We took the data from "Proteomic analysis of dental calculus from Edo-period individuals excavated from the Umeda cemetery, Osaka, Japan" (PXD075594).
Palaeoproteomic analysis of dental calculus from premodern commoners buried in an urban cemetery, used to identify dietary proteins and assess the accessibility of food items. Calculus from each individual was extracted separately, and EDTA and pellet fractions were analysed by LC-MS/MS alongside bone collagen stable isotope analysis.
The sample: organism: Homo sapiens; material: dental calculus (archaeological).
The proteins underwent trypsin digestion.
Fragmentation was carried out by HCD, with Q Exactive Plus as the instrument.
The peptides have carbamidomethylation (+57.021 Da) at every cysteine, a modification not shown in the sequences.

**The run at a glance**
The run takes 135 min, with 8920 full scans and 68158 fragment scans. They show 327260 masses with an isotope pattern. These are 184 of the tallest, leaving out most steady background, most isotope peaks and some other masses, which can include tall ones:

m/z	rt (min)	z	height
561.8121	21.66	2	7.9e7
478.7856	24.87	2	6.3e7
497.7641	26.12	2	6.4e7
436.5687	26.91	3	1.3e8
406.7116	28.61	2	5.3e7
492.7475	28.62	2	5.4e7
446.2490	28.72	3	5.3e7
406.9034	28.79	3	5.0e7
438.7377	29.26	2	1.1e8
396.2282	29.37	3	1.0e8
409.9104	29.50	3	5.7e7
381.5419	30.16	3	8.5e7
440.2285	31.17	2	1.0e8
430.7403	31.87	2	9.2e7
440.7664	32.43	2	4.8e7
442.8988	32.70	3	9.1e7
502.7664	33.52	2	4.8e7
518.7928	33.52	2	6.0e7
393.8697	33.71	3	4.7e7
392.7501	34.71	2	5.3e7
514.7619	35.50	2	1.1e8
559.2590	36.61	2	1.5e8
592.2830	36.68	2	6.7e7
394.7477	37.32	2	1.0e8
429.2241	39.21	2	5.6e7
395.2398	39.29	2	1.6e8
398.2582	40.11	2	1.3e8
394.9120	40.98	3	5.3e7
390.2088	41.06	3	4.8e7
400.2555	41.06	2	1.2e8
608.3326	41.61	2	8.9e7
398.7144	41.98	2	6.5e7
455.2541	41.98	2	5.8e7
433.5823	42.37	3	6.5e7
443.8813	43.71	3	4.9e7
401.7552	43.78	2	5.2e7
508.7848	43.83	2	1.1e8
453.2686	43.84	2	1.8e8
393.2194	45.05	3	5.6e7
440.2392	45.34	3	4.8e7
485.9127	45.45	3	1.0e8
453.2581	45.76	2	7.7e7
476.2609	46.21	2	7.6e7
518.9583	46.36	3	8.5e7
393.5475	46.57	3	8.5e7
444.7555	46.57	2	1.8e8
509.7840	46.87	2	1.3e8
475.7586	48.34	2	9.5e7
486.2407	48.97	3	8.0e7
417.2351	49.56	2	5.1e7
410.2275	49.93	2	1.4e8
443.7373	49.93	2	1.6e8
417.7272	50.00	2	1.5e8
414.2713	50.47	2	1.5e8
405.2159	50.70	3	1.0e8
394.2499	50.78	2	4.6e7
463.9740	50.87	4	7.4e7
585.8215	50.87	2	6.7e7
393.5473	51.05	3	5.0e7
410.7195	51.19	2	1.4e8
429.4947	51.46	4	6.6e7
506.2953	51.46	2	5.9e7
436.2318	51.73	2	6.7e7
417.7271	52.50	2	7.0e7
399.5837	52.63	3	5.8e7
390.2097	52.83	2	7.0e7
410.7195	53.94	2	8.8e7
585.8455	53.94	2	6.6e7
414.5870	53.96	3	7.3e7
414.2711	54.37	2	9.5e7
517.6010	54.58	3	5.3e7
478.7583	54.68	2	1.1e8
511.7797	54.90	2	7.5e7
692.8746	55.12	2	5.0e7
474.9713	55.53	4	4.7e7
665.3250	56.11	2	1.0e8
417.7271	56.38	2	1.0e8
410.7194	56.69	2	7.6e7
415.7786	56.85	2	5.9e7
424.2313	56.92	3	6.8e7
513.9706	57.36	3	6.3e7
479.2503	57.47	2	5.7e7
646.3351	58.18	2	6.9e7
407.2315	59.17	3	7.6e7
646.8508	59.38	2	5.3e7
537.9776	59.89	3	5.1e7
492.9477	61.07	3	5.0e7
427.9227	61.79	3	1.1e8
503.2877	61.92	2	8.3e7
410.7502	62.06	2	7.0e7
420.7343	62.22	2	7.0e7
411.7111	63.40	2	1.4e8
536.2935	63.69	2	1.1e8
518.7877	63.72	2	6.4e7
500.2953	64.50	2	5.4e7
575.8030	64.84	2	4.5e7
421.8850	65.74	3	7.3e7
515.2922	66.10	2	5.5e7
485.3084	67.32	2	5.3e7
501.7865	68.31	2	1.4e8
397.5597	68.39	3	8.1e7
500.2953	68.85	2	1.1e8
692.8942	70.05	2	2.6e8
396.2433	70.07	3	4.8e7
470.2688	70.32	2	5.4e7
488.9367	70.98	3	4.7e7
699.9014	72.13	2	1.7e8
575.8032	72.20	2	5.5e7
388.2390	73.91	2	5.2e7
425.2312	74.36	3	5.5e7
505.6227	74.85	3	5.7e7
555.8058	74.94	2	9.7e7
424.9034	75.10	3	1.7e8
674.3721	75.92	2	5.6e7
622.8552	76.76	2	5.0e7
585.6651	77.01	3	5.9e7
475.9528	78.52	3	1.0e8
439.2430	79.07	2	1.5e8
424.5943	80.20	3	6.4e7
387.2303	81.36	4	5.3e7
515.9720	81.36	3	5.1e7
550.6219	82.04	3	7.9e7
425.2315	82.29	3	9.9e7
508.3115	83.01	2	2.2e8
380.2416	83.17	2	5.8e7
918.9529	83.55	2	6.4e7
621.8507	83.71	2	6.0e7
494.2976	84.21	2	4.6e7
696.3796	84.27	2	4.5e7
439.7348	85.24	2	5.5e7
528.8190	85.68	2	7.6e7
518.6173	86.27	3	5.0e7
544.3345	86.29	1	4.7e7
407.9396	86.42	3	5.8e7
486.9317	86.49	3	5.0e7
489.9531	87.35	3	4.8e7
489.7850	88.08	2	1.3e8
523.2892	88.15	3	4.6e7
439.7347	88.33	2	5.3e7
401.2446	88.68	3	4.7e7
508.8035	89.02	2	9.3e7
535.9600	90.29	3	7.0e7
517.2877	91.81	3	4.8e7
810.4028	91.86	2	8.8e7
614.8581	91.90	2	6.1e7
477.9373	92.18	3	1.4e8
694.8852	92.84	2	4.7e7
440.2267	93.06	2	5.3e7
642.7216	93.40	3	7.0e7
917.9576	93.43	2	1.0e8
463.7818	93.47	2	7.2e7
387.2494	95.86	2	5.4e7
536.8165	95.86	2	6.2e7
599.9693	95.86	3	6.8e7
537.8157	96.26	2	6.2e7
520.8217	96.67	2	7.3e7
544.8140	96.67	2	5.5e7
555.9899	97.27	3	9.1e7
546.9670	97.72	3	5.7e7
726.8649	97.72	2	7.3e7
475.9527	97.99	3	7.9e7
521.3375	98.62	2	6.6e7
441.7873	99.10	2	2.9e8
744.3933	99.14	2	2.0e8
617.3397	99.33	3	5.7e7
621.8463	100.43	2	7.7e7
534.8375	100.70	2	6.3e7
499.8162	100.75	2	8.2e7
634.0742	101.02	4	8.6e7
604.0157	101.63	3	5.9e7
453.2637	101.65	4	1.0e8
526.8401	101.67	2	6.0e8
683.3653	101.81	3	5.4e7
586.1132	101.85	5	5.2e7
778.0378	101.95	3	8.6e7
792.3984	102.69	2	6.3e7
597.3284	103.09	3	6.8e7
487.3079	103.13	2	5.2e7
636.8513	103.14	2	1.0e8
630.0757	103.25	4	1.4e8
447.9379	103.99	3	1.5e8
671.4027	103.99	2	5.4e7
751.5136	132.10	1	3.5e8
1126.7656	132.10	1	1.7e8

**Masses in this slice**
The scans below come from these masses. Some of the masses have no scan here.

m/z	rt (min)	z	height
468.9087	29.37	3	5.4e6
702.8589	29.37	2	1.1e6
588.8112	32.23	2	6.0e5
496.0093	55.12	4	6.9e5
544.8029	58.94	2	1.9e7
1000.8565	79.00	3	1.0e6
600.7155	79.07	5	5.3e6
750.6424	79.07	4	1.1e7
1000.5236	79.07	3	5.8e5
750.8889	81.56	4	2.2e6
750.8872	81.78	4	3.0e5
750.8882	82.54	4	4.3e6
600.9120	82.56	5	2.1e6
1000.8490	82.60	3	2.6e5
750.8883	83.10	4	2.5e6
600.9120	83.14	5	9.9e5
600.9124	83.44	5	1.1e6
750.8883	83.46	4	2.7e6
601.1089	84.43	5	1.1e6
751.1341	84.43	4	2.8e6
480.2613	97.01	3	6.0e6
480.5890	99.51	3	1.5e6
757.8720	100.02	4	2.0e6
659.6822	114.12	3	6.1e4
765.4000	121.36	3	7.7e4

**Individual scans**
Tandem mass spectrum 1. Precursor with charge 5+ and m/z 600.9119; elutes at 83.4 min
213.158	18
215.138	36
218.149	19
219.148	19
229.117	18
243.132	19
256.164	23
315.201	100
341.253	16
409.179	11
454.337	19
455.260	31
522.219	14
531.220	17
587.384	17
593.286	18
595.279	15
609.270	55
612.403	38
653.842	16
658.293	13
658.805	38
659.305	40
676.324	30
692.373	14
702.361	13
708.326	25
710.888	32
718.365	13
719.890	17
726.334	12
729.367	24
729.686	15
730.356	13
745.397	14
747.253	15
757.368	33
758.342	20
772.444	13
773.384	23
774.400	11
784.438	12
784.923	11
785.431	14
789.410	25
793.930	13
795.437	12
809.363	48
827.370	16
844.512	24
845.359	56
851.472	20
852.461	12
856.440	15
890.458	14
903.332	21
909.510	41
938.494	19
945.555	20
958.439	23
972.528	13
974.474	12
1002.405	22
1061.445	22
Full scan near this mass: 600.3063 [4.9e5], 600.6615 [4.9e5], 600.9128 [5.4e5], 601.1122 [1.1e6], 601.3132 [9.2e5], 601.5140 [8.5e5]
Matched peaks: y_2 +AK (218.149); y_3 +P (315.201); y_5 +YD (593.286); y_7 +TD (809.363); y_9 +N[Deamidated]H (1061.445); y_11²⁺ +GV (609.270); y_12²⁺ +V (658.805); b_3 +KVI (341.253); b_4 +I (454.337); b_6 +SA (612.403); b_14²⁺ (719.890); y_9-H2O²⁺ (522.219); b_14-H2O²⁺ (710.888); b_15-NH3²⁺ (784.923); int. VVG (256.164); int. GVN[Deamidated]H (409.179); y_12²⁺ M+1 (659.305); b_15-NH3²⁺ M+1 (785.431)
Putative peptide: KVIISAPAKNEDATFVVGVN[Deamidated]HTDYDPAK [85%]

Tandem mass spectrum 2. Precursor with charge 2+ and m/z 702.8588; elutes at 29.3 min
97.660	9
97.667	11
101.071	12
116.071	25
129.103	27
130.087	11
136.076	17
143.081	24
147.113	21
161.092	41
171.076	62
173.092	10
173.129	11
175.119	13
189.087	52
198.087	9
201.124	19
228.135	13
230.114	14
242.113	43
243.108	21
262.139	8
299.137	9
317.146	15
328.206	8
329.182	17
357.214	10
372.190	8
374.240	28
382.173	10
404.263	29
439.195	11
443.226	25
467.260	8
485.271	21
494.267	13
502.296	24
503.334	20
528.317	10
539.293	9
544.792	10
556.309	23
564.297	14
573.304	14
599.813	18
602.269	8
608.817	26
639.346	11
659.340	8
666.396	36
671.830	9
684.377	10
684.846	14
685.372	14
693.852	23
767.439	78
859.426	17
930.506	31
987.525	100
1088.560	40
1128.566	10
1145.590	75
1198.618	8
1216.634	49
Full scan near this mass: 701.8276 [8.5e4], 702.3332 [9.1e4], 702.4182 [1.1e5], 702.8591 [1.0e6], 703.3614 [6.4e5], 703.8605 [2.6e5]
Matched peaks: y_1 +K (147.113); y_3 +TR (404.263); y_4 +V (503.334); y_5 +Y (666.396); y_6 +T (767.439); y_7 +Y (930.506); y_8 +G (987.525); y_8²⁺ (494.267); y_9 +T (1088.560); y_9²⁺ (544.792); y_10 +G (1145.590); y_10²⁺ (573.304); y_11 +A (1216.634); y_11²⁺ (608.817); y_12²⁺ +T (659.340); b_2 +ST (189.087); b_4 +AG (317.146); y_1-H2O (129.103); y_1-NH3 (130.087); y_10-NH3 (1128.566); y_10-H2O²⁺ (564.297); y_11-H2O (1198.618); y_11-H2O²⁺ (599.813); b_2-H2O (171.076); b_3-H2O (242.113); b_4-H2O (299.137); a_2 (161.092); precursor-H2O²⁺ (693.852); int. TA (173.092); int. VT-CO (173.129); int. VT (201.124); int. TAG (230.114); imm. Y (136.076)
Putative peptide: STAGTGYTYVTRK [99%]

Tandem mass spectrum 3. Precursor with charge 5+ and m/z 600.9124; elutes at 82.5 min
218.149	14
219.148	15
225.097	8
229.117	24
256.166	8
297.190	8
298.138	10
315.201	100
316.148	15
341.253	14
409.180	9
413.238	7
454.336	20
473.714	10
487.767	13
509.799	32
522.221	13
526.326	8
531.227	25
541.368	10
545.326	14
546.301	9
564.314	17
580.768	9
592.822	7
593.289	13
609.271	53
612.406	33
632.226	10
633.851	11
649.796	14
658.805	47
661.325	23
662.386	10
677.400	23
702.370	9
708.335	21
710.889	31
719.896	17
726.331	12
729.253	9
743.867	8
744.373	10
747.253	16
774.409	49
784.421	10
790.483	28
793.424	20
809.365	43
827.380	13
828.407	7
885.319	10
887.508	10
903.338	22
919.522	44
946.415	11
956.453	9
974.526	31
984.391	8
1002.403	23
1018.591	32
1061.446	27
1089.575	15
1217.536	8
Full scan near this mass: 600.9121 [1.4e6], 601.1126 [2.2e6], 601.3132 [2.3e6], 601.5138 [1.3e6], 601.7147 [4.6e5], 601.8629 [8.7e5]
Same precursor as scan 1. Shared peaks include that scan's b_14²⁺, y_2, y_3, y_5, y_7, y_9, y_11²⁺ and y_12²⁺.
Matched peaks: y_2 +AK (218.149); y_3 +P (315.201); y_5 +YD (593.289); y_7 +TD (809.365); y_8 +H (946.415); y_8²⁺ (473.714); y_8³⁺ (316.148); y_9 +N[Deamidated] (1061.446); y_9²⁺ (531.227); y_11 +GV (1217.536); y_11²⁺ (609.271); y_12²⁺ +V (658.805); y_13²⁺ +V (708.335); b_3 +KVI (341.253); b_4 +I (454.336); b_5 +S (541.368); b_6 +A (612.406); b_12²⁺ (633.851); b_14²⁺ +AT (719.896); b_15²⁺ +F (793.424); y_3-H2O (297.190); y_9-H2O²⁺ (522.221); y_12-H2O²⁺ (649.796); b_14-H2O²⁺ (710.889); b_15-H2O²⁺ (784.421); int. VVG (256.166); int. GVN[Deamidated]H (409.180)
Putative peptide: KVIISAPAKNEDATFVVGVN[Deamidated]HTDYDPAK [99%]

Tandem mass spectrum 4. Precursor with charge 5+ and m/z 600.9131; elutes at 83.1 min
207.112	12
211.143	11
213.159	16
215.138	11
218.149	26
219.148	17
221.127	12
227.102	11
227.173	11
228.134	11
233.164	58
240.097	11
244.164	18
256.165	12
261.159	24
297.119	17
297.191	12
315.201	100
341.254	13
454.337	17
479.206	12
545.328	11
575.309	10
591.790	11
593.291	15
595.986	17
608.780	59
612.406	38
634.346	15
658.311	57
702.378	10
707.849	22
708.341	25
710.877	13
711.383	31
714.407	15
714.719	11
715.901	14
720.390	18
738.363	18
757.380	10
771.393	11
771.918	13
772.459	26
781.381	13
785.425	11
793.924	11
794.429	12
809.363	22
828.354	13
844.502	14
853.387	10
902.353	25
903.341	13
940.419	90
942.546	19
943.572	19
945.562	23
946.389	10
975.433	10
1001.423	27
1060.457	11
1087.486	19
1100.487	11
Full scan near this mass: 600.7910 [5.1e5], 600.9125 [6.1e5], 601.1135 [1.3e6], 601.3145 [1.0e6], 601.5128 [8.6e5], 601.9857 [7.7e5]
The same precursor as scan 3. A modification may sit on another residue here, which would move the fragments between the two sites. Shared peaks include that scan's b_3, b_4, b_6, y_2, y_3, y_5 and y_7.
Matched peaks: y_2 +AK (218.149); y_3 +P (315.201); y_5 +YD (593.291); y_7 +TD (809.363); y_9 +NH (1060.457); y_11²⁺ +GV (608.780); y_12²⁺ +V (658.311); y_13²⁺ +V (707.849); y_14²⁺ +F (781.381); b_3 +KVI (341.254); b_4 +I (454.337); b_6 +SA (612.406); b_12²⁺ (634.346); b_14²⁺ +AT (720.390); b_15²⁺ +F (793.924); y_3-H2O (297.191); b_2-NH3 (211.143); b_14-H2O²⁺ (711.383); int. VVG (256.165); b_15²⁺ M+1 (794.429)
Putative peptide: KVIISAPAKN[Deamidated]EDATFVVGVNHTDYDPAK [85%]

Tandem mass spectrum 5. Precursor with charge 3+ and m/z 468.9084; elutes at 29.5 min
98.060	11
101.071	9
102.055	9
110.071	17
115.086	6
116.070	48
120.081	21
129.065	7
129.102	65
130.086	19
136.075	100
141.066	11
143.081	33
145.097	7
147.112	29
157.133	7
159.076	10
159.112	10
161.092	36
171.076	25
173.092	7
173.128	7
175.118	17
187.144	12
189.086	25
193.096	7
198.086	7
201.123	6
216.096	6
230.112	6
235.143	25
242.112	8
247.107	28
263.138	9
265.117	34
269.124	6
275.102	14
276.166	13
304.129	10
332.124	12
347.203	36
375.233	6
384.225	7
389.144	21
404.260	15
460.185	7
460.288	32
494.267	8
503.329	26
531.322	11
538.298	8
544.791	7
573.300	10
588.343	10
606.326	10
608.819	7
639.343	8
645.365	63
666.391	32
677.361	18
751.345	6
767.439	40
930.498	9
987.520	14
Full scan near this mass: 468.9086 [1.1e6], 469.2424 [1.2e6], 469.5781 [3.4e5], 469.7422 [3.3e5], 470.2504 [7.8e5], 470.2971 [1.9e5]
The same neutral mass as scan 2, in a different charge state and at about the same time. The peaks in common include scan 2's y_5, y_6, y_7, y_8, y_8²⁺, y_9²⁺, y_10²⁺ and y_11²⁺.
Matched peaks: y_1 +K (147.112); y_3 +TR (404.260); y_4 +V (503.329); y_5 +Y (666.391); y_6 +T (767.439); y_6²⁺ (384.225); y_7 +Y (930.498); y_8 +G (987.520); y_8²⁺ (494.267); y_9²⁺ +T (544.791); y_10²⁺ +G (573.300); y_11²⁺ +A (608.819); b_2 +ST (189.086); y_1-H2O (129.102); y_1-NH3 (130.086); b_2-H2O (171.076); b_3-H2O (242.112); a_2 (161.092); int. GTG-H2O (198.086); int. GTG (216.096); int. TAG (230.112); imm. Y (136.075)
Putative peptide: STAGTGYTYVTRK [99%]

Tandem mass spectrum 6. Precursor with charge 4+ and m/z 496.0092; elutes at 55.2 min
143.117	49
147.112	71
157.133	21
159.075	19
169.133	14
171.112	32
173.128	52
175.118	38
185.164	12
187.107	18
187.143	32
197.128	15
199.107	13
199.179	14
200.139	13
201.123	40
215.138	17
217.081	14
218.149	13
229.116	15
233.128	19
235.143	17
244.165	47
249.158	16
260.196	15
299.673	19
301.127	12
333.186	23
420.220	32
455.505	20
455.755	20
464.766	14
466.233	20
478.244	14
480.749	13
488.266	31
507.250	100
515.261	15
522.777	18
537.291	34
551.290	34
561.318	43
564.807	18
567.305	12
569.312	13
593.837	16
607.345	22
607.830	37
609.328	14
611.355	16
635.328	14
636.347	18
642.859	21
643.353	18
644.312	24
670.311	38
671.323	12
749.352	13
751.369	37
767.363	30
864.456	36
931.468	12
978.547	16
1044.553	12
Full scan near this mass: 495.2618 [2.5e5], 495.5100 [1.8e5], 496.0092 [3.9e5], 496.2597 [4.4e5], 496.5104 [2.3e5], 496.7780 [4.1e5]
Matched peaks: y_1 +R (175.118); y_3 +SA (333.186); y_4 +S (420.220); y_5 +S (507.250); y_6 +Y (670.311); y_7 +P (767.363); b_2 +AV (171.112); b_10²⁺ (551.290); b_11²⁺ +L (607.830); y_7-H2O (749.352); y_9-H2O²⁺ (488.266); b_4-NH3²⁺ (199.107); a_2 (143.117)
Putative peptide: AVKN[Deamidated]AREM[Oxidation]ALLPYSSSAR [80%]

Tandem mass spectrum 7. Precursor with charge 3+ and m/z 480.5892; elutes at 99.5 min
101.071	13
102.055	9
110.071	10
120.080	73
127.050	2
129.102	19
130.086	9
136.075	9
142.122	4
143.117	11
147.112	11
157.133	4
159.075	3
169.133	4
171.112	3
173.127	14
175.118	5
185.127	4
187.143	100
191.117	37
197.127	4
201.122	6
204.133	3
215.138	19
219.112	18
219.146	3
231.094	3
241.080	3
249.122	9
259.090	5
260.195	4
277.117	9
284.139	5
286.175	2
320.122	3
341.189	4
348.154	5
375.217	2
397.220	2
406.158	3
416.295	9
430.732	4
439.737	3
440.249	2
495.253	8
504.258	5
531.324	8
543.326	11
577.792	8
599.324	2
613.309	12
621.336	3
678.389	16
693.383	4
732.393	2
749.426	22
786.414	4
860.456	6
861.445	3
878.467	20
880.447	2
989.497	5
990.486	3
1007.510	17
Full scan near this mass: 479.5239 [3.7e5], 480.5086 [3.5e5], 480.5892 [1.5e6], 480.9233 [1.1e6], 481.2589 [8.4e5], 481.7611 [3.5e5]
Matched peaks: y_1 +K (147.112); y_2 +L (260.195); y_3 +R (416.295); y_4 +D (531.324); y_5 +F (678.389); y_6 +A (749.426); y_6²⁺ (375.217); y_7 +Q[Deamidated] (878.467); y_7²⁺ (439.737); y_8 +E (1007.510); y_8²⁺ (504.258); y_9²⁺ +F (577.792); y_10²⁺ +A (613.309); b_2 +TL (215.138); b_3 +A (286.175); y_1-H2O (129.102); y_1-NH3 (130.086); y_6-NH3 (732.393); y_7-H2O (860.456); y_7-NH3 (861.445); y_7-H2O²⁺ (430.732); y_8-H2O (989.497); y_8-NH3 (990.486); y_8-H2O²⁺ (495.253); b_2-H2O (197.127); a_2 (187.143); int. LA-CO (157.133); int. LA (185.127); int. AF-CO (191.117); int. AF (219.112); int. EQ[Deamidated]-CO (231.094); int. EQ[Deamidated]-H2O (241.080); int. FE-CO (249.122); int. EQ[Deamidated] (259.090); int. FE (277.117); int. AFE (348.154); int. FEQ[Deamidated] (406.158); imm. E (102.055); imm. F (120.080)
Putative peptide: TLAFEQ[Deamidated]AFDRLK [99%]

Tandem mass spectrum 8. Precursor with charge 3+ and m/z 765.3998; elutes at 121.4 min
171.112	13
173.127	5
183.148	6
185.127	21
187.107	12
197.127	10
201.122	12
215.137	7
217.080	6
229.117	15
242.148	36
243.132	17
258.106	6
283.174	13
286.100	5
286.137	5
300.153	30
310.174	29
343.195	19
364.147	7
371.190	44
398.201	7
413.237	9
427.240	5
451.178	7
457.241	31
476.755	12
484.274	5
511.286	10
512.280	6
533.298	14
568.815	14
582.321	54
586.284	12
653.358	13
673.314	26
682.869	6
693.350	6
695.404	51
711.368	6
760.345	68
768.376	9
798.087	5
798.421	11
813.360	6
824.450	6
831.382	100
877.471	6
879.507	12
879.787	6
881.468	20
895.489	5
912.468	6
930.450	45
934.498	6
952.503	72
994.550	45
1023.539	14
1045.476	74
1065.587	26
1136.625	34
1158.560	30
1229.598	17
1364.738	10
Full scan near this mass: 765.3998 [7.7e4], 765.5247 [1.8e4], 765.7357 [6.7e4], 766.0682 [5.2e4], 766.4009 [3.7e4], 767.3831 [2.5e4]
Matched peaks: y_2 +YK (310.174); y_3 +F (457.241); y_4 +E (586.284); y_5 +S (673.314); y_6 +S (760.345); y_7 +A (831.382); y_8 +V (930.450); y_9 +D (1045.476); y_10 +L (1158.560); y_11 +A (1229.598); b_3 +AGL (242.148); b_4 +E (371.190); b_7 +PGK (653.358); b_8 +D (768.376); b_9 +I (881.468); b_10 +A (952.503); b_10²⁺ (476.755); b_11 +L (1065.587); b_11²⁺ (533.298); b_12 +A (1136.625); b_12²⁺ (568.815); b_14 +LD (1364.738); b_14²⁺ (682.869); b_10-H2O (934.498); a_4 (343.195); int. GL (171.112); int. IA (185.127); int. DI-CO (201.122); int. LE-CO (215.137); int. SE (217.080); int. DI (229.117); int. LE (243.132); int. PGK (283.174); int. DVA (286.137); int. GLE (300.153); int. SEF (364.147); int. PGKD (398.201); int. DIAL (413.237); int. SSEF (451.178); int. PGKDI (511.286); int. PGKDIA (582.321)
Putative peptide: AGLEPGKDIALALDVASSEFYK [99%]

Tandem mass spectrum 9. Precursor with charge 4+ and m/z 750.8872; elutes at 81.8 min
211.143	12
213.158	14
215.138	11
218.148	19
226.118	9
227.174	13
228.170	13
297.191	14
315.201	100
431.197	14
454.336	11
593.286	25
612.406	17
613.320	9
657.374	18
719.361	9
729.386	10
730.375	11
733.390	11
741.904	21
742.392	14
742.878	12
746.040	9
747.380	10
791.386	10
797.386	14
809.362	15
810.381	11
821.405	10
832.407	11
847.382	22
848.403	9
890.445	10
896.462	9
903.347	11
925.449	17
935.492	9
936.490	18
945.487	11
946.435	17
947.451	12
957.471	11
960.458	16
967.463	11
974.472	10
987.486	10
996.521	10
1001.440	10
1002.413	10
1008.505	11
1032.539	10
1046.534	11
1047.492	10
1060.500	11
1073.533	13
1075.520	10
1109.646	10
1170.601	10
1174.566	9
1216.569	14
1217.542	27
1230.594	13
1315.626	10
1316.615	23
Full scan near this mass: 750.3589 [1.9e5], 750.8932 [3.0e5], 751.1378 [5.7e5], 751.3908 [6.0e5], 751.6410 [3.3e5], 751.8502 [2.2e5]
Same neutral mass as scan 1, at another charge, but 2 min earlier. Recurring here: scan 1's b_4, b_6, y_2, y_3, y_5 and y_7.
Matched peaks: y_2 +AK (218.148); y_3 +P (315.201); y_5 +YD (593.286); y_7 +TD (809.362); y_8 +H (946.435); y_11 +GVN[Deamidated] (1217.542); y_12 +V (1316.615); y_15²⁺ +TFV (832.407); y_17²⁺ +DA (925.449); y_23²⁺ (1230.594); b_2 +KV (228.170); b_4 +II (454.336); b_6 +SA (612.406); y_3-H2O (297.191); b_2-NH3 (211.143)
Putative peptide: KVIISAPAKNEDATFVVGVN[Deamidated]HTDYDPAK [65%]; else KVIISAPAKN[Deamidated]EDATFVVGVNHTDYDPAK [15%]
The fragments leave the site open.

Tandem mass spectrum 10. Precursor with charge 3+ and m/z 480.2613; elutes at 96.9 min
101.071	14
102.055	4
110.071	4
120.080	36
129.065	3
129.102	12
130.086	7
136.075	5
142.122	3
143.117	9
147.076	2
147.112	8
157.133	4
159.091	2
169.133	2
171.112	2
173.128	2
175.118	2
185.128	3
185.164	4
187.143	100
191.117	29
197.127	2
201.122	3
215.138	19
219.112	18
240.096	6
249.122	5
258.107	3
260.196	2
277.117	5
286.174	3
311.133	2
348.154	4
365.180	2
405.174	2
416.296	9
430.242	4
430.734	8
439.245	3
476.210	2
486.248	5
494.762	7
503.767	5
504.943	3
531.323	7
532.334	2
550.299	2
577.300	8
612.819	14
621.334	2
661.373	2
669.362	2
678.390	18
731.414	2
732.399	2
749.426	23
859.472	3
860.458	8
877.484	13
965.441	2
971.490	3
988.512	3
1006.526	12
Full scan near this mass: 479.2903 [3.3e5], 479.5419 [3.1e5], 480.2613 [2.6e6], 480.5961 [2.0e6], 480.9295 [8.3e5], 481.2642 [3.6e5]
Relative to scan 7, the neutral mass is about 0.98 Da lighter. The peaks in common include that scan's b_2, b_3, y_1, y_2, y_3, y_4, y_5 and y_6. Shifted by that mass, divided by the ion's charge: that scan's y_7 to 877.484, y_7²⁺ to 439.245, y_8 to 1006.526, y_8²⁺ to 503.767, y_9²⁺ to 577.300.
Matched peaks: y_1 +K (147.112); y_2 +L (260.196); y_3 +R (416.296); y_4 +D (531.323); y_5 +F (678.390); y_6 +A (749.426); y_7 +Q (877.484); y_7²⁺ (439.245); y_8 +E (1006.526); y_8²⁺ (503.767); y_9²⁺ +F (577.300); y_10²⁺ +A (612.819); y_11²⁺ +L (669.362); b_2 +TL (215.138); b_3 +A (286.174); y_1-H2O (129.102); y_1-NH3 (130.086); y_6-H2O (731.414); y_6-NH3 (732.399); y_7-H2O (859.472); y_7-NH3 (860.458); y_7-H2O²⁺ (430.242); y_7-NH3²⁺ (430.734); y_8-H2O (988.512); y_8-H2O²⁺ (494.762); b_2-H2O (197.127); a_2 (187.143); int. LA-CO (157.133); int. LA (185.128); int. AF-CO (191.117); int. AF (219.112); int. EQ-H2O (240.096); int. FE-CO (249.122); int. EQ (258.107); int. FE (277.117); int. AFE (348.154); int. FEQ (405.174); int. AFEQ (476.210); imm. Q (101.071); imm. E (102.055); imm. F (120.080)
Putative peptide: TLAFEQAFDRLK [99%]

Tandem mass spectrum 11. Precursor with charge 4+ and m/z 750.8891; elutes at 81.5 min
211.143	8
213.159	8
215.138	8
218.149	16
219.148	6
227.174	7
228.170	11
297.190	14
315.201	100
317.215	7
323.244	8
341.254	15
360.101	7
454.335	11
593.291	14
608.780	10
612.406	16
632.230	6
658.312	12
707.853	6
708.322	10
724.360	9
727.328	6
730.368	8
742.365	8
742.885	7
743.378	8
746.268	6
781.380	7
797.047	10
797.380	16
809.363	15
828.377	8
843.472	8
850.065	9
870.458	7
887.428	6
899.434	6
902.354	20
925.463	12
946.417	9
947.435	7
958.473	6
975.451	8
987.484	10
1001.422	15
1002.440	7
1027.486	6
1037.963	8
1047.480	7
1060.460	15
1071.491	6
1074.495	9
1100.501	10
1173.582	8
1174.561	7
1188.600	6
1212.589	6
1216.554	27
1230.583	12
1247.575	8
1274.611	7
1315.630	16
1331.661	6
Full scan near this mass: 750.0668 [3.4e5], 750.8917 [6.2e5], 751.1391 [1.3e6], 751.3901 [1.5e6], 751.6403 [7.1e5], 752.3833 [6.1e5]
Same neutral mass as scan 3, in a different charge state. A modification may sit on another residue here, which would move the fragments between the two sites. The peaks in common include scan 3's b_3, b_4, b_6, y_2, y_3, y_5, y_7 and y_8.
Matched peaks: y_2 +AK (218.149); y_3 +P (315.201); y_5 +YD (593.291); y_6 +D (708.322); y_7 +T (809.363); y_8 +H (946.417); y_9 +N (1060.460); y_11 +GV (1216.554); y_11²⁺ (608.780); y_12 +V (1315.630); y_12²⁺ (658.312); y_13²⁺ +V (707.853); y_14²⁺ +F (781.380); y_22³⁺ (797.047); y_23²⁺ +A (1230.583); y_25³⁺ +IS (887.428); b_2 +KV (228.170); b_3 +I (341.254); b_4 +I (454.335); b_6 +SA (612.406); y_3-H2O (297.190); y_19-H2O²⁺ (1037.963); b_2-NH3 (211.143); b_3-H2O (323.244); int. VI (213.159); int. II (227.174); int. N[Deamidated]ED (360.101); y_22³⁺ M+1 (797.380)
Putative peptide: KVIISAPAKN[Deamidated]EDATFVVGVNHTDYDPAK [80%]; else KVIISAPAKNEDATFVVGVNHTDYDPAK with an M+1 precursor [5%]
Either deamidation, or the instrument picked a heavier isotope.

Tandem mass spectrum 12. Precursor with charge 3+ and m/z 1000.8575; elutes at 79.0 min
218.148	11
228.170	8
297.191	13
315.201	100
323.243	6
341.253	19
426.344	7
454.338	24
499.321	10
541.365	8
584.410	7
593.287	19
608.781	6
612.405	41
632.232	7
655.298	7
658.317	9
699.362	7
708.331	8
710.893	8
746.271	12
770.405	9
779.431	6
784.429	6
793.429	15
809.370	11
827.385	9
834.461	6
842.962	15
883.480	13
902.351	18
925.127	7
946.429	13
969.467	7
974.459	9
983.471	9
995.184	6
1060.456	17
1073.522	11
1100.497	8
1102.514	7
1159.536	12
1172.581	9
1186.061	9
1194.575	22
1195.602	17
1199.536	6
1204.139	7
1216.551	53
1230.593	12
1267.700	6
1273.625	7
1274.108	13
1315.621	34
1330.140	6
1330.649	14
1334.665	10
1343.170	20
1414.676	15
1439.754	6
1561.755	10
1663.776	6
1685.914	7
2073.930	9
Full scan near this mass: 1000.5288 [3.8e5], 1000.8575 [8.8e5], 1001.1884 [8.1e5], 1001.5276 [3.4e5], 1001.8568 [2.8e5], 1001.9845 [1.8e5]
Matched peaks: y_2 +AK (218.148); y_3 +P (315.201); y_5 +YD (593.287); y_6 +D (708.331); y_7 +T (809.370); y_8 +H (946.429); y_9 +N (1060.456); y_10 +V (1159.536); y_11 +G (1216.551); y_11²⁺ (608.781); y_12 +V (1315.621); y_12²⁺ (658.317); y_13 +V (1414.676); y_14 +F (1561.755); y_22²⁺ (1194.575); y_24²⁺ +SA (1273.625); y_25²⁺ +I (1330.140); b_2 +KV (228.170); b_3 +I (341.253); b_4 +I (454.338); b_5 +S (541.365); b_6 +A (612.405); b_15²⁺ (793.429); b_16²⁺ +V (842.962); b_23²⁺ (1204.139); b_25²⁺ +YD (1343.170); y_3-H2O (297.191); y_11-NH3 (1199.536); y_19-H2O (2073.930); y_22-NH3²⁺ (1186.061); b_3-H2O (323.243); b_14-H2O²⁺ (710.893); b_15-H2O²⁺ (784.429); b_16-NH3²⁺ (834.461); b_17-H2O²⁺ (883.480); b_23-NH3²⁺ (1195.602); b_25-NH3²⁺ (1334.665); a_4 (426.344); a_6 (584.410); int. PAKNED (655.298); y_25²⁺ M+1 (1330.649)
Putative peptide: KVIISAPAKNEDATFVVGVNHTDYDPAK with an M+1 precursor [99%]

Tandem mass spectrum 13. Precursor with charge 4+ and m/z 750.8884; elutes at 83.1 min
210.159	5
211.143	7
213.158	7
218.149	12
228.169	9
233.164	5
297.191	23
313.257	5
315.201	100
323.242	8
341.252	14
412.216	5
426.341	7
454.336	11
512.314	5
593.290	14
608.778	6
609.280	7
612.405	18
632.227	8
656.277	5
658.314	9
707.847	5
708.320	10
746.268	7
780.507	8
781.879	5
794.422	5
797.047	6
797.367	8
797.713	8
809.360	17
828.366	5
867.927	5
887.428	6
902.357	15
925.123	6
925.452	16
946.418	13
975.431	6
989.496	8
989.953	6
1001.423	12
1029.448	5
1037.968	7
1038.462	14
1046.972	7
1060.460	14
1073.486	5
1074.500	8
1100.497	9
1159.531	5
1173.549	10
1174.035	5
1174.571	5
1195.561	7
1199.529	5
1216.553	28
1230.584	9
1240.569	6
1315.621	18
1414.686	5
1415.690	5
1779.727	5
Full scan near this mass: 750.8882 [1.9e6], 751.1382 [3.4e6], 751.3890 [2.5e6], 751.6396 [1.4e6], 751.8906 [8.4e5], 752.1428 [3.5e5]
Same neutral mass as scan 3, in a different charge state. A modification may sit on another residue here, which would move the fragments between the two sites. Recurring here: scan 3's b_3, b_4, b_6, y_2, y_3, y_5, y_7 and y_8.
Matched peaks: y_2 +AK (218.149); y_3 +P (315.201); y_5 +YD (593.290); y_6 +D (708.320); y_7 +T (809.360); y_8 +H (946.418); y_9 +N (1060.460); y_10 +V (1159.531); y_11 +G (1216.553); y_11²⁺ (608.778); y_12 +V (1315.621); y_12²⁺ (658.314); y_13 +V (1414.686); y_13²⁺ (707.847); y_19²⁺ (1046.972); y_22³⁺ +PAK (797.047); y_23²⁺ +A (1230.584); y_25³⁺ +IS (887.428); y_26³⁺ +I (925.123); b_2 +KV (228.169); b_3 +I (341.252); b_4 +I (454.336); b_6 +SA (612.405); b_10²⁺ (512.314); y_3-H2O (297.191); y_4-H2O (412.216); y_11-NH3 (1199.529); y_19-H2O²⁺ (1037.968); y_19-NH3²⁺ (1038.462); b_2-H2O (210.159); b_2-NH3 (211.143); b_3-H2O (323.242); a_3 (313.257); a_4 (426.341); int. VI (213.158); y_11²⁺ M+1 (609.280); y_26³⁺ M+1 (925.452); y_13 M+1 (1415.690)
Putative peptide: KVIISAPAKN[Deamidated]EDATFVVGVNHTDYDPAK [55%]

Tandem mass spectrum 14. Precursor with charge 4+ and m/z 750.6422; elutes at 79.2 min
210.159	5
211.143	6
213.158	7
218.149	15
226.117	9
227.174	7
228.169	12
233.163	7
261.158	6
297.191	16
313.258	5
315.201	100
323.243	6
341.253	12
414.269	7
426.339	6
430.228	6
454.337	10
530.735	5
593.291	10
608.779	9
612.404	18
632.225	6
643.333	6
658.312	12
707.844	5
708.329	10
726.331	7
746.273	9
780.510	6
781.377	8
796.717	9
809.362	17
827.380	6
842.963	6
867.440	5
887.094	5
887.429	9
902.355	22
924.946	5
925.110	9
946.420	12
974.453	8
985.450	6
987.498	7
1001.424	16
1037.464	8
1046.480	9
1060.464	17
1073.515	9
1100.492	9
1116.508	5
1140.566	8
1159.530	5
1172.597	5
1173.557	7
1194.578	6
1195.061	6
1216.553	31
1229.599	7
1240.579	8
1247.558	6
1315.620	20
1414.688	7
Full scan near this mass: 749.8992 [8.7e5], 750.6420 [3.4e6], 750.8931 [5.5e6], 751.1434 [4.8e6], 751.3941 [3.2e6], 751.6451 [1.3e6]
Relative to scan 1, this peptide measures about 0.98 Da lighter. The peaks in common include that scan's b_3, b_4, b_6, y_2, y_3, y_5 and y_7. Shifted by that mass, divided by the ion's charge: scan 1's y_9 to 1060.464, y_11²⁺ to 608.779, y_12²⁺ to 658.312.
Matched peaks: y_2 +AK (218.149); y_3 +P (315.201); y_4 +D (430.228); y_5 +Y (593.291); y_7 +TD (809.362); y_8 +H (946.420); y_9 +N (1060.464); y_9²⁺ (530.735); y_10 +V (1159.530); y_11 +G (1216.553); y_11²⁺ (608.779); y_12 +V (1315.620); y_12²⁺ (658.312); y_13 +V (1414.688); y_13²⁺ (707.844); y_14²⁺ +F (781.377); y_19²⁺ (1046.480); y_22²⁺ +PAK (1194.578); y_22³⁺ (796.717); y_25³⁺ +ISA (887.094); b_2 +KV (228.169); b_3 +I (341.253); b_4 +I (454.337); b_6 +SA (612.404); b_16²⁺ (842.963); y_3-H2O (297.191); y_19-H2O²⁺ (1037.464); b_2-H2O (210.159); b_2-NH3 (211.143); b_3-H2O (323.243); a_3 (313.258); a_4 (426.339); int. VI (213.158); int. II (227.174); y_25³⁺ M+1 (887.429)
Putative peptide: KVIISAPAKNEDATFVVGVNHTDYDPAK [99%]

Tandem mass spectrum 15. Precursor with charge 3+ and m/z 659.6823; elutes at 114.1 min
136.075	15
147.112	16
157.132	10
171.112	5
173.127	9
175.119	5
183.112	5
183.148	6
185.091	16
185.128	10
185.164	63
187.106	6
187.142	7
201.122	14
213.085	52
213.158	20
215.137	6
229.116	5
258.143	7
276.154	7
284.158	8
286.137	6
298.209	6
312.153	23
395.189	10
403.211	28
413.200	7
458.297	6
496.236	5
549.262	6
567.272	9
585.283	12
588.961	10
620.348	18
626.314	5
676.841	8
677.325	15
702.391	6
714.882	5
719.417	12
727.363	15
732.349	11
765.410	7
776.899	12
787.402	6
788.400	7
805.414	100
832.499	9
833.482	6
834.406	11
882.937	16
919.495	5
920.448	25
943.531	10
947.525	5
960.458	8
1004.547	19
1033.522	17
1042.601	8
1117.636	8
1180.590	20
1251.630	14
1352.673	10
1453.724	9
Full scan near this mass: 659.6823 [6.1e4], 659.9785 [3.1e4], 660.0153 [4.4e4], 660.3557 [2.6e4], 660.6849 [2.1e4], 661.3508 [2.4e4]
Matched peaks: y_1 +K (147.112); y_2 +E (276.154); y_6 (805.414); y_6²⁺ (403.211); y_7 +D (920.448); y_8 +L (1033.522); y_9 +F (1180.590); y_10 +A (1251.630); y_10²⁺ (626.314); y_11 +T (1352.673); y_11²⁺ (676.841); y_12 +T (1453.724); y_12²⁺ (727.363); y_13²⁺ +V (776.899); y_14²⁺ +D (834.406); y_15²⁺ +P (882.937); y_15³⁺ (588.961); b_2 +LV (213.158); y_2-H2O (258.143); y_6-H2O (787.402); a_2 (185.164); int. VT-CO (173.127); int. VT-H2O (183.112); int. PD-CO (185.091); int. VT (201.122); int. PD (213.085); int. LD (229.116); int. VPD (312.153); int. PDVT (413.200); int. PDVTTA (585.283)
Putative peptide: LVPDVTTAFLDPFREEK [99%]

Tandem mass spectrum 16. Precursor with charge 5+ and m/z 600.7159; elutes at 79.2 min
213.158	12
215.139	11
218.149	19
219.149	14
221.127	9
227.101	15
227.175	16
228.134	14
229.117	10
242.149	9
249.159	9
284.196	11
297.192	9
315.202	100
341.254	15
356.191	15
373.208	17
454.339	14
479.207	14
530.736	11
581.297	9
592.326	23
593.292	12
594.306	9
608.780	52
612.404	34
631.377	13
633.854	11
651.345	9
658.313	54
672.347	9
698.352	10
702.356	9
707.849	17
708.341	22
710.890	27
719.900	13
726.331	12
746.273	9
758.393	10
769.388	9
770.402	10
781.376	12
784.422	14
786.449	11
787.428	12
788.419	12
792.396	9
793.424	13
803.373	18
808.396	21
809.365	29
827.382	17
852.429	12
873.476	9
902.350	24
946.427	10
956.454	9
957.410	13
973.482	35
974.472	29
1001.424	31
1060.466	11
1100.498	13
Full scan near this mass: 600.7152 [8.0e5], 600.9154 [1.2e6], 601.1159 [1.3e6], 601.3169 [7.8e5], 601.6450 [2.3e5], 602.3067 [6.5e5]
The same neutral mass as scan 14, at another charge and at about the same time. The peaks in common include that scan's y_7, y_8, y_9, y_9²⁺, y_11²⁺, y_12²⁺, y_13²⁺ and y_14²⁺.
Matched peaks: y_2 +AK (218.149); y_3 +P (315.202); y_5 +YD (593.292); y_7 +TD (809.365); y_8 +H (946.427); y_9 +N (1060.466); y_9²⁺ (530.736); y_11²⁺ +GV (608.780); y_12²⁺ +V (658.313); y_13²⁺ +V (707.849); y_14²⁺ +F (781.376); b_3 +KVI (341.254); b_4 +I (454.339); b_6 +SA (612.404); b_12²⁺ (633.854); b_14²⁺ +AT (719.900); b_15²⁺ +F (793.424); y_3-H2O (297.192); b_14-H2O²⁺ (710.890); b_15-H2O²⁺ (784.422); int. VI (213.158); int. II (227.175)
Putative peptide: KVIISAPAKNEDATFVVGVNHTDYDPAK [99%]

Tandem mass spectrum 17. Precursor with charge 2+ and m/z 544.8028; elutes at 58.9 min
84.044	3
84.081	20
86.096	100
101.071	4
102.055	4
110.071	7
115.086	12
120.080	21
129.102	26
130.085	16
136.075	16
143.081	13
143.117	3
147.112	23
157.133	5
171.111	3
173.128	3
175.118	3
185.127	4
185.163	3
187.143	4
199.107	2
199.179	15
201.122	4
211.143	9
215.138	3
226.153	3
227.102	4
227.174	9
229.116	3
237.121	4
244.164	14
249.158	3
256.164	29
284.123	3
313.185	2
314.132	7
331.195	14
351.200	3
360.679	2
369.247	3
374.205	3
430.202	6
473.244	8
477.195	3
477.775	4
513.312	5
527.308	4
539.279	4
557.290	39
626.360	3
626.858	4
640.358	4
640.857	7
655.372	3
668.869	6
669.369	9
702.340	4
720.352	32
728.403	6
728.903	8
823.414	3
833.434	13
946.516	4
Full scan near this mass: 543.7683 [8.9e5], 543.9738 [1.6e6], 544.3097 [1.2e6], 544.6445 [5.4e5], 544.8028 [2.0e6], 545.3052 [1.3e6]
Matched peaks: y_1 +K (147.112); y_2 +P (244.164); y_3 +S (331.195); y_5 +PE (557.290); y_6 +Y (720.352); y_6²⁺ (360.679); y_7 +L (833.434); y_8 +L (946.516); b_2 +AA (143.081); b_3 +L (256.164); b_4 +L (369.247); y_1-H2O (129.102); y_1-NH3 (130.085); y_2-H2O (226.153); y_3-H2O (313.185); y_5-H2O (539.279); y_6-H2O (702.340); a_2 (115.086); int. AL-CO (157.133); int. AL (185.127); int. PE-CO (199.107); int. LL-CO (199.179); int. PE (227.102); int. LL (227.174); int. PES (314.132); int. LYP (374.205); int. YPES (477.195); imm. E-H2O (84.044); imm. K-NH3 (84.081); imm. L/I (86.096); imm. E (102.055); imm. Y (136.075)
Putative peptide: AALLYPESPK [99%]

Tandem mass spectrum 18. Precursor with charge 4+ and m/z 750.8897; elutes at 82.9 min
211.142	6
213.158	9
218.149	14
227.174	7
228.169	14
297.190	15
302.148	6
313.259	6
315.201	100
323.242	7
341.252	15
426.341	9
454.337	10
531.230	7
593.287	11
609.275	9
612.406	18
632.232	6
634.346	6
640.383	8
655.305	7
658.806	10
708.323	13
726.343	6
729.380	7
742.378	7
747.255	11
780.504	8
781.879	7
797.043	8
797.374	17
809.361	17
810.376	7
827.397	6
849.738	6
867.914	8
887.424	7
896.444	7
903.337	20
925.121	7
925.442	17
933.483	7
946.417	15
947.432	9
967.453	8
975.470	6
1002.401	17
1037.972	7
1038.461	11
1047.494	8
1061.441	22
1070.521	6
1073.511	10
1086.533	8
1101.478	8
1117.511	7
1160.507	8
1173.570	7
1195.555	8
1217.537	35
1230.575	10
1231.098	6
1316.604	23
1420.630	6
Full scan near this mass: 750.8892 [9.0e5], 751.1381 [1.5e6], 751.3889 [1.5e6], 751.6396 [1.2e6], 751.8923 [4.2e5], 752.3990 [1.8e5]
The same neutral mass as scan 4, in a different charge state and at about the same time. A modification may sit on another residue here, which would move the fragments between the two sites. Shared peaks include scan 4's b_3, b_4, b_6, y_2, y_3, y_5 and y_7.
Matched peaks: y_2 +AK (218.149); y_3 +P (315.201); y_5 +YD (593.287); y_6 +D (708.323); y_7 +T (809.361); y_8 +H (946.417); y_9 +N[Deamidated] (1061.441); y_9²⁺ (531.230); y_10 +V (1160.507); y_11 +G (1217.537); y_11²⁺ (609.275); y_12 +V (1316.604); y_12²⁺ (658.806); y_14²⁺ +FV (781.879); y_16²⁺ +AT (867.914); y_17²⁺ +D (925.442); y_22³⁺ (797.043); y_23²⁺ +A (1230.575); y_24³⁺ +S (849.738); y_25³⁺ +I (887.424); y_26³⁺ +I (925.121); b_2 +KV (228.169); b_3 +I (341.252); b_4 +I (454.337); b_6 +SA (612.406); b_8 +PA (780.504); y_3-H2O (297.190); y_19-H2O²⁺ (1037.972); y_19-NH3²⁺ (1038.461); b_2-NH3 (211.142); b_3-H2O (323.242); a_3 (313.259); a_4 (426.341); int. VI (213.158); int. II (227.174); int. PAKNED (655.305); y_22³⁺ M+1 (797.374)
Putative peptide: KVIISAPAKNEDATFVVGVN[Deamidated]HTDYDPAK [99%]

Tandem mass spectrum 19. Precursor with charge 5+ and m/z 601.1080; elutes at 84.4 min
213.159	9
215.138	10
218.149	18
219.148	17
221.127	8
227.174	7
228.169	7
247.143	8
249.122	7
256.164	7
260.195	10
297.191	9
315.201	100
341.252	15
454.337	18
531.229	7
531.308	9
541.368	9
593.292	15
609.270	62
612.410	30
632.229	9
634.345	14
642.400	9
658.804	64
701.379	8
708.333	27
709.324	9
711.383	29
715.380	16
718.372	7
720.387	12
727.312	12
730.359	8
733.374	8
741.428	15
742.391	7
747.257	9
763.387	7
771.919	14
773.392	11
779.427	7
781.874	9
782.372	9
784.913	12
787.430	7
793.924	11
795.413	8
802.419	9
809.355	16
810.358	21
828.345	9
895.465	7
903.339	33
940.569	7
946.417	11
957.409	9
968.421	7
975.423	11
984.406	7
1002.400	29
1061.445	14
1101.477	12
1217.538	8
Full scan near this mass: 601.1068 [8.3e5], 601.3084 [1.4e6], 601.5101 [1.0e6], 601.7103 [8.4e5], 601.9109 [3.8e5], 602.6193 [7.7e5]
Relative to scan 18, this peptide measures about 0.97 Da heavier. The peaks in common include scan 18's y_7, y_8, y_9, y_9²⁺, y_11, y_11²⁺, y_12²⁺ and y_14²⁺.
Matched peaks: y_2 +AK (218.149); y_3 +P (315.201); y_5 +YD (593.292); y_7 +TD (809.355); y_8 +H (946.417); y_9 +N[Deamidated] (1061.445); y_9²⁺ (531.229); y_11 +GV (1217.538); y_11²⁺ (609.270); y_12²⁺ +V (658.804); y_13²⁺ +V (708.333); y_14²⁺ +F (781.874); b_2 +KV (228.169); b_3 +I (341.252); b_4 +I (454.337); b_5 +S (541.368); b_6 +A (612.410); b_12²⁺ (634.345); b_14²⁺ +AT (720.387); b_15²⁺ +F (793.924); y_3-H2O (297.191); b_14-H2O²⁺ (711.383); b_15-H2O²⁺ (784.913); int. VI (213.159); int. FV-CO (219.148); int. TF-CO (221.127); int. II (227.174); int. FV (247.143); int. TF (249.122); int. VVG (256.164); y_14²⁺ M+1 (782.372)
Putative peptide: KVIISAPAKN[Deamidated]EDATFVVGVN[Deamidated]HTDYDPAK [90%]

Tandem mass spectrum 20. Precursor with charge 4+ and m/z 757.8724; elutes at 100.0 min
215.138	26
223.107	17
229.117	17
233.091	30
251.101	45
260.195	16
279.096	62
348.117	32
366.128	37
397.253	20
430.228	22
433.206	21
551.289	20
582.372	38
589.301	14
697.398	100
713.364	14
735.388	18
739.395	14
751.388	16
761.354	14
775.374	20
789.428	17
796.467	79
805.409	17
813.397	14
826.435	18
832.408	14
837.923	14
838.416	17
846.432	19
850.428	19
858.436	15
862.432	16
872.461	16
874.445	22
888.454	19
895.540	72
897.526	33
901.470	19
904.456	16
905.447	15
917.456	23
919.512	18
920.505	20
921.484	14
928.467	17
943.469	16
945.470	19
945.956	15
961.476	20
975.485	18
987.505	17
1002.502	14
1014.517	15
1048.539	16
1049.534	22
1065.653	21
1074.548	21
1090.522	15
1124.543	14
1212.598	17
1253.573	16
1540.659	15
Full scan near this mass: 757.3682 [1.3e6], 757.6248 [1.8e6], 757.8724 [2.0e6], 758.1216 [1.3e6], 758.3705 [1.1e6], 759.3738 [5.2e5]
Matched peaks: y_2 +IK (260.195); y_3 +H (397.253); y_5 +GK (582.372); y_6 +D (697.398); y_7 +V (796.467); y_8 +V (895.540); y_10 +GI (1065.653); y_15²⁺ (837.923); b_2 +YD (279.096); b_3 +S (366.128); b_7 (805.409); b_10 +FDG (1124.543); b_11 +E (1253.573); y_17-NH3²⁺ (943.469); b_3-H2O (348.117); a_2 (251.101); int. EV (229.117)
Putative peptide: YDSILGRFDGEVSYDDEGIVVDGKHIK with an M+2 precursor [99%]

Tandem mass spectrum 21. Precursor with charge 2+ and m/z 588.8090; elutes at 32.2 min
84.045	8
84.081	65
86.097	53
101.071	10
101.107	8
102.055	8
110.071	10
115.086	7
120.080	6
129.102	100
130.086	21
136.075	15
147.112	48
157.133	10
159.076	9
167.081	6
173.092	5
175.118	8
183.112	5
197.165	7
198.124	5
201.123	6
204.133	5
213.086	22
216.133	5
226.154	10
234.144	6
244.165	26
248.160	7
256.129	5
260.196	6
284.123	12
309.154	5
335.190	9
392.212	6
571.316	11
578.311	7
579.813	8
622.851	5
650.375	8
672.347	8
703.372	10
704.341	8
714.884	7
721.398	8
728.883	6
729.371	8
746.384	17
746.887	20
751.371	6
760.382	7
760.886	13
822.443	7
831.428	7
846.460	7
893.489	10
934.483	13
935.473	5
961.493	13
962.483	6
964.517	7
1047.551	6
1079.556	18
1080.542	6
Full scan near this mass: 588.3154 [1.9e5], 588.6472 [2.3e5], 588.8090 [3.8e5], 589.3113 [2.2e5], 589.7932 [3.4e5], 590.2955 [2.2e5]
Matched peaks: y_1 +K (147.112); y_2 +T (248.160); y_3 +S (335.190); y_6 +TTL (650.375); y_7 +A (721.398); y_8 +T (822.443); y_9 +A (893.489); y_10 +A (964.517); y_11 +D (1079.556); b_2 +PD (213.086); b_3 +A (284.123); y_1-H2O (129.102); y_1-NH3 (130.086); a_3 (256.129); imm. K-NH3 (84.081); imm. L/I (86.097); imm. K (101.107)
Putative peptide: PDAATATTLSTK [99%]

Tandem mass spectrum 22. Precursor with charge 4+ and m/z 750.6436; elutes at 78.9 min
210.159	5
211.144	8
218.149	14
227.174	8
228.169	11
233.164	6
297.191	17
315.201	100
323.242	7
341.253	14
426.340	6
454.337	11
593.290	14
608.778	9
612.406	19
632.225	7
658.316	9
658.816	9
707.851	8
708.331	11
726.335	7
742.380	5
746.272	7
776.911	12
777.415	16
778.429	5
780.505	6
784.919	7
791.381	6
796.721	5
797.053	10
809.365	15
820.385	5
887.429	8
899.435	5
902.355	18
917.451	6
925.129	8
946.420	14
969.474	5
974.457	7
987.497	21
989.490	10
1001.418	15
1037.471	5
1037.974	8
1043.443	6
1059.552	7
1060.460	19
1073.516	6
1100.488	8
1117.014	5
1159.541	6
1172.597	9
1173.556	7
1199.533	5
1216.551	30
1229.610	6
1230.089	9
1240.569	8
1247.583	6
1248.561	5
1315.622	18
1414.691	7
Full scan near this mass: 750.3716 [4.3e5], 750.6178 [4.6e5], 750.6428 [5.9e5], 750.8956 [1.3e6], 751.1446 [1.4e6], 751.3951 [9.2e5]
The same neutral mass as scan 16, in a different charge state and at about the same time. The peaks in common include that scan's y_3, y_5, y_7, y_8, y_9, y_11²⁺, y_12²⁺ and y_13²⁺.
Matched peaks: y_2 +AK (218.149); y_3 +P (315.201); y_5 +YD (593.290); y_7 +TD (809.365); y_8 +H (946.420); y_9 +N (1060.460); y_10 +V (1159.541); y_11 +G (1216.551); y_11²⁺ (608.778); y_12 +V (1315.622); y_12²⁺ (658.316); y_13 +V (1414.691); y_13²⁺ (707.851); y_22³⁺ (796.721); y_23²⁺ +A (1230.089); y_23³⁺ (820.385); b_2 +KV (228.169); b_3 +I (341.253); b_4 +I (454.337); b_6 +SA (612.406); y_3-H2O (297.191); y_9-NH3 (1043.443); y_11-NH3 (1199.533); y_19-H2O²⁺ (1037.471); y_19-NH3²⁺ (1037.974); b_2-H2O (210.159); b_2-NH3 (211.144); b_3-H2O (323.242); b_15-NH3²⁺ (784.919); a_4 (426.340); int. II (227.174); y_12²⁺ M+1 (658.816); y_22³⁺ M+1 (797.053)
Putative peptide: KVIISAPAKNEDATFVVGVNHTDYDPAK [99%]

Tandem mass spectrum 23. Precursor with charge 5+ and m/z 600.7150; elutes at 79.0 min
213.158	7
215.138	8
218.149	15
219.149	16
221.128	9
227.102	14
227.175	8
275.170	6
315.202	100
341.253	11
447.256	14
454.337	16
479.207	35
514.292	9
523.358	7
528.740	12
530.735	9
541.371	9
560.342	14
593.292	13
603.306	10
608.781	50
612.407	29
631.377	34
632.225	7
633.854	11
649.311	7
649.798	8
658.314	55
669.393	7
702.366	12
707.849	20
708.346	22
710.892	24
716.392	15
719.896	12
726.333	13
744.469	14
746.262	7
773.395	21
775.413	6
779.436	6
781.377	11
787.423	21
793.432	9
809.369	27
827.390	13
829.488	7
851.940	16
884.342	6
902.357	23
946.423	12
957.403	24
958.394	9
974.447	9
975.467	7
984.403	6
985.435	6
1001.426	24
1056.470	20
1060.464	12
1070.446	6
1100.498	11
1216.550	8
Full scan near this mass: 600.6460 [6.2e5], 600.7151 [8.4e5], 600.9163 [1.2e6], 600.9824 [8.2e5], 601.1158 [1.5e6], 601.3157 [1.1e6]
Same neutral mass as scan 14, at another charge and at about the same time. Recurring here: that scan's y_8, y_9, y_9²⁺, y_11, y_11²⁺, y_12²⁺, y_13²⁺ and y_14²⁺.
Matched peaks: y_2 +AK (218.149); y_3 +P (315.202); y_5 +YD (593.292); y_7 +TD (809.369); y_8 +H (946.423); y_9 +N (1060.464); y_9²⁺ (530.735); y_11 +GV (1216.550); y_11²⁺ (608.781); y_12²⁺ +V (658.314); y_13²⁺ +V (707.849); y_14²⁺ +F (781.377); b_3 +KVI (341.253); b_4 +I (454.337); b_5 +S (541.371); b_6 +A (612.407); b_12²⁺ (633.854); b_14²⁺ +AT (719.896); b_15²⁺ +F (793.432); y_12-H2O²⁺ (649.311); y_12-NH3²⁺ (649.798); b_5-H2O (523.358); b_14-H2O²⁺ (710.892); int. VI (213.158); int. II (227.175); int. TFVV (447.256); y_13²⁺ M+1 (708.346)
Putative peptide: KVIISAPAKNEDATFVVGVNHTDYDPAK [99%]

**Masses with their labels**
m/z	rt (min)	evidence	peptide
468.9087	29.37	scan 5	STAGTGYTYVTRK
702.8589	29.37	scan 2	STAGTGYTYVTRK
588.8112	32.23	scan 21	PDAATATTLSTK
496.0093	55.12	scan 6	AVKN[Deamidated]AREM[Oxidation]ALLPYSSSAR (uncertain)
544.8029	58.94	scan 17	AALLYPESPK
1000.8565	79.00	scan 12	KVIISAPAKNEDATFVVGVNHTDYDPAK with an M+1 precursor
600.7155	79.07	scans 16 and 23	KVIISAPAKNEDATFVVGVNHTDYDPAK
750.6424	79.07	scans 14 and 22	KVIISAPAKNEDATFVVGVNHTDYDPAK
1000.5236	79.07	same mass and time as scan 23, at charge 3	KVIISAPAKNEDATFVVGVNHTDYDPAK
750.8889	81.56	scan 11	KVIISAPAKN[Deamidated]EDATFVVGVNHTDYDPAK (uncertain)
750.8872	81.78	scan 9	KVIISAPAKNEDATFVVGVN[Deamidated]HTDYDPAK (uncertain)
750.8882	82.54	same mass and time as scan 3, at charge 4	KVIISAPAKNEDATFVVGVN[Deamidated]HTDYDPAK
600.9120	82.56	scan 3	KVIISAPAKNEDATFVVGVN[Deamidated]HTDYDPAK
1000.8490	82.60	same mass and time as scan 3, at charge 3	KVIISAPAKNEDATFVVGVN[Deamidated]HTDYDPAK
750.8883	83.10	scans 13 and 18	KVIISAPAKNEDATFVVGVN[Deamidated]HTDYDPAK
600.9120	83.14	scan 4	KVIISAPAKN[Deamidated]EDATFVVGVNHTDYDPAK
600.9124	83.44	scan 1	KVIISAPAKNEDATFVVGVN[Deamidated]HTDYDPAK
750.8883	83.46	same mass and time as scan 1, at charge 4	KVIISAPAKNEDATFVVGVN[Deamidated]HTDYDPAK
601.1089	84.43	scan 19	KVIISAPAKN[Deamidated]EDATFVVGVN[Deamidated]HTDYDPAK
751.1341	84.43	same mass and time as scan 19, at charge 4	KVIISAPAKN[Deamidated]EDATFVVGVN[Deamidated]HTDYDPAK
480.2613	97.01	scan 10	TLAFEQAFDRLK
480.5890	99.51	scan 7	TLAFEQ[Deamidated]AFDRLK
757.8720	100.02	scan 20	YDSILGRFDGEVSYDDEGIVVDGKHIK with an M+2 precursor
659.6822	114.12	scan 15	LVPDVTTAFLDPFREEK
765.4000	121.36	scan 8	AGLEPGKDIALALDVASSEFYK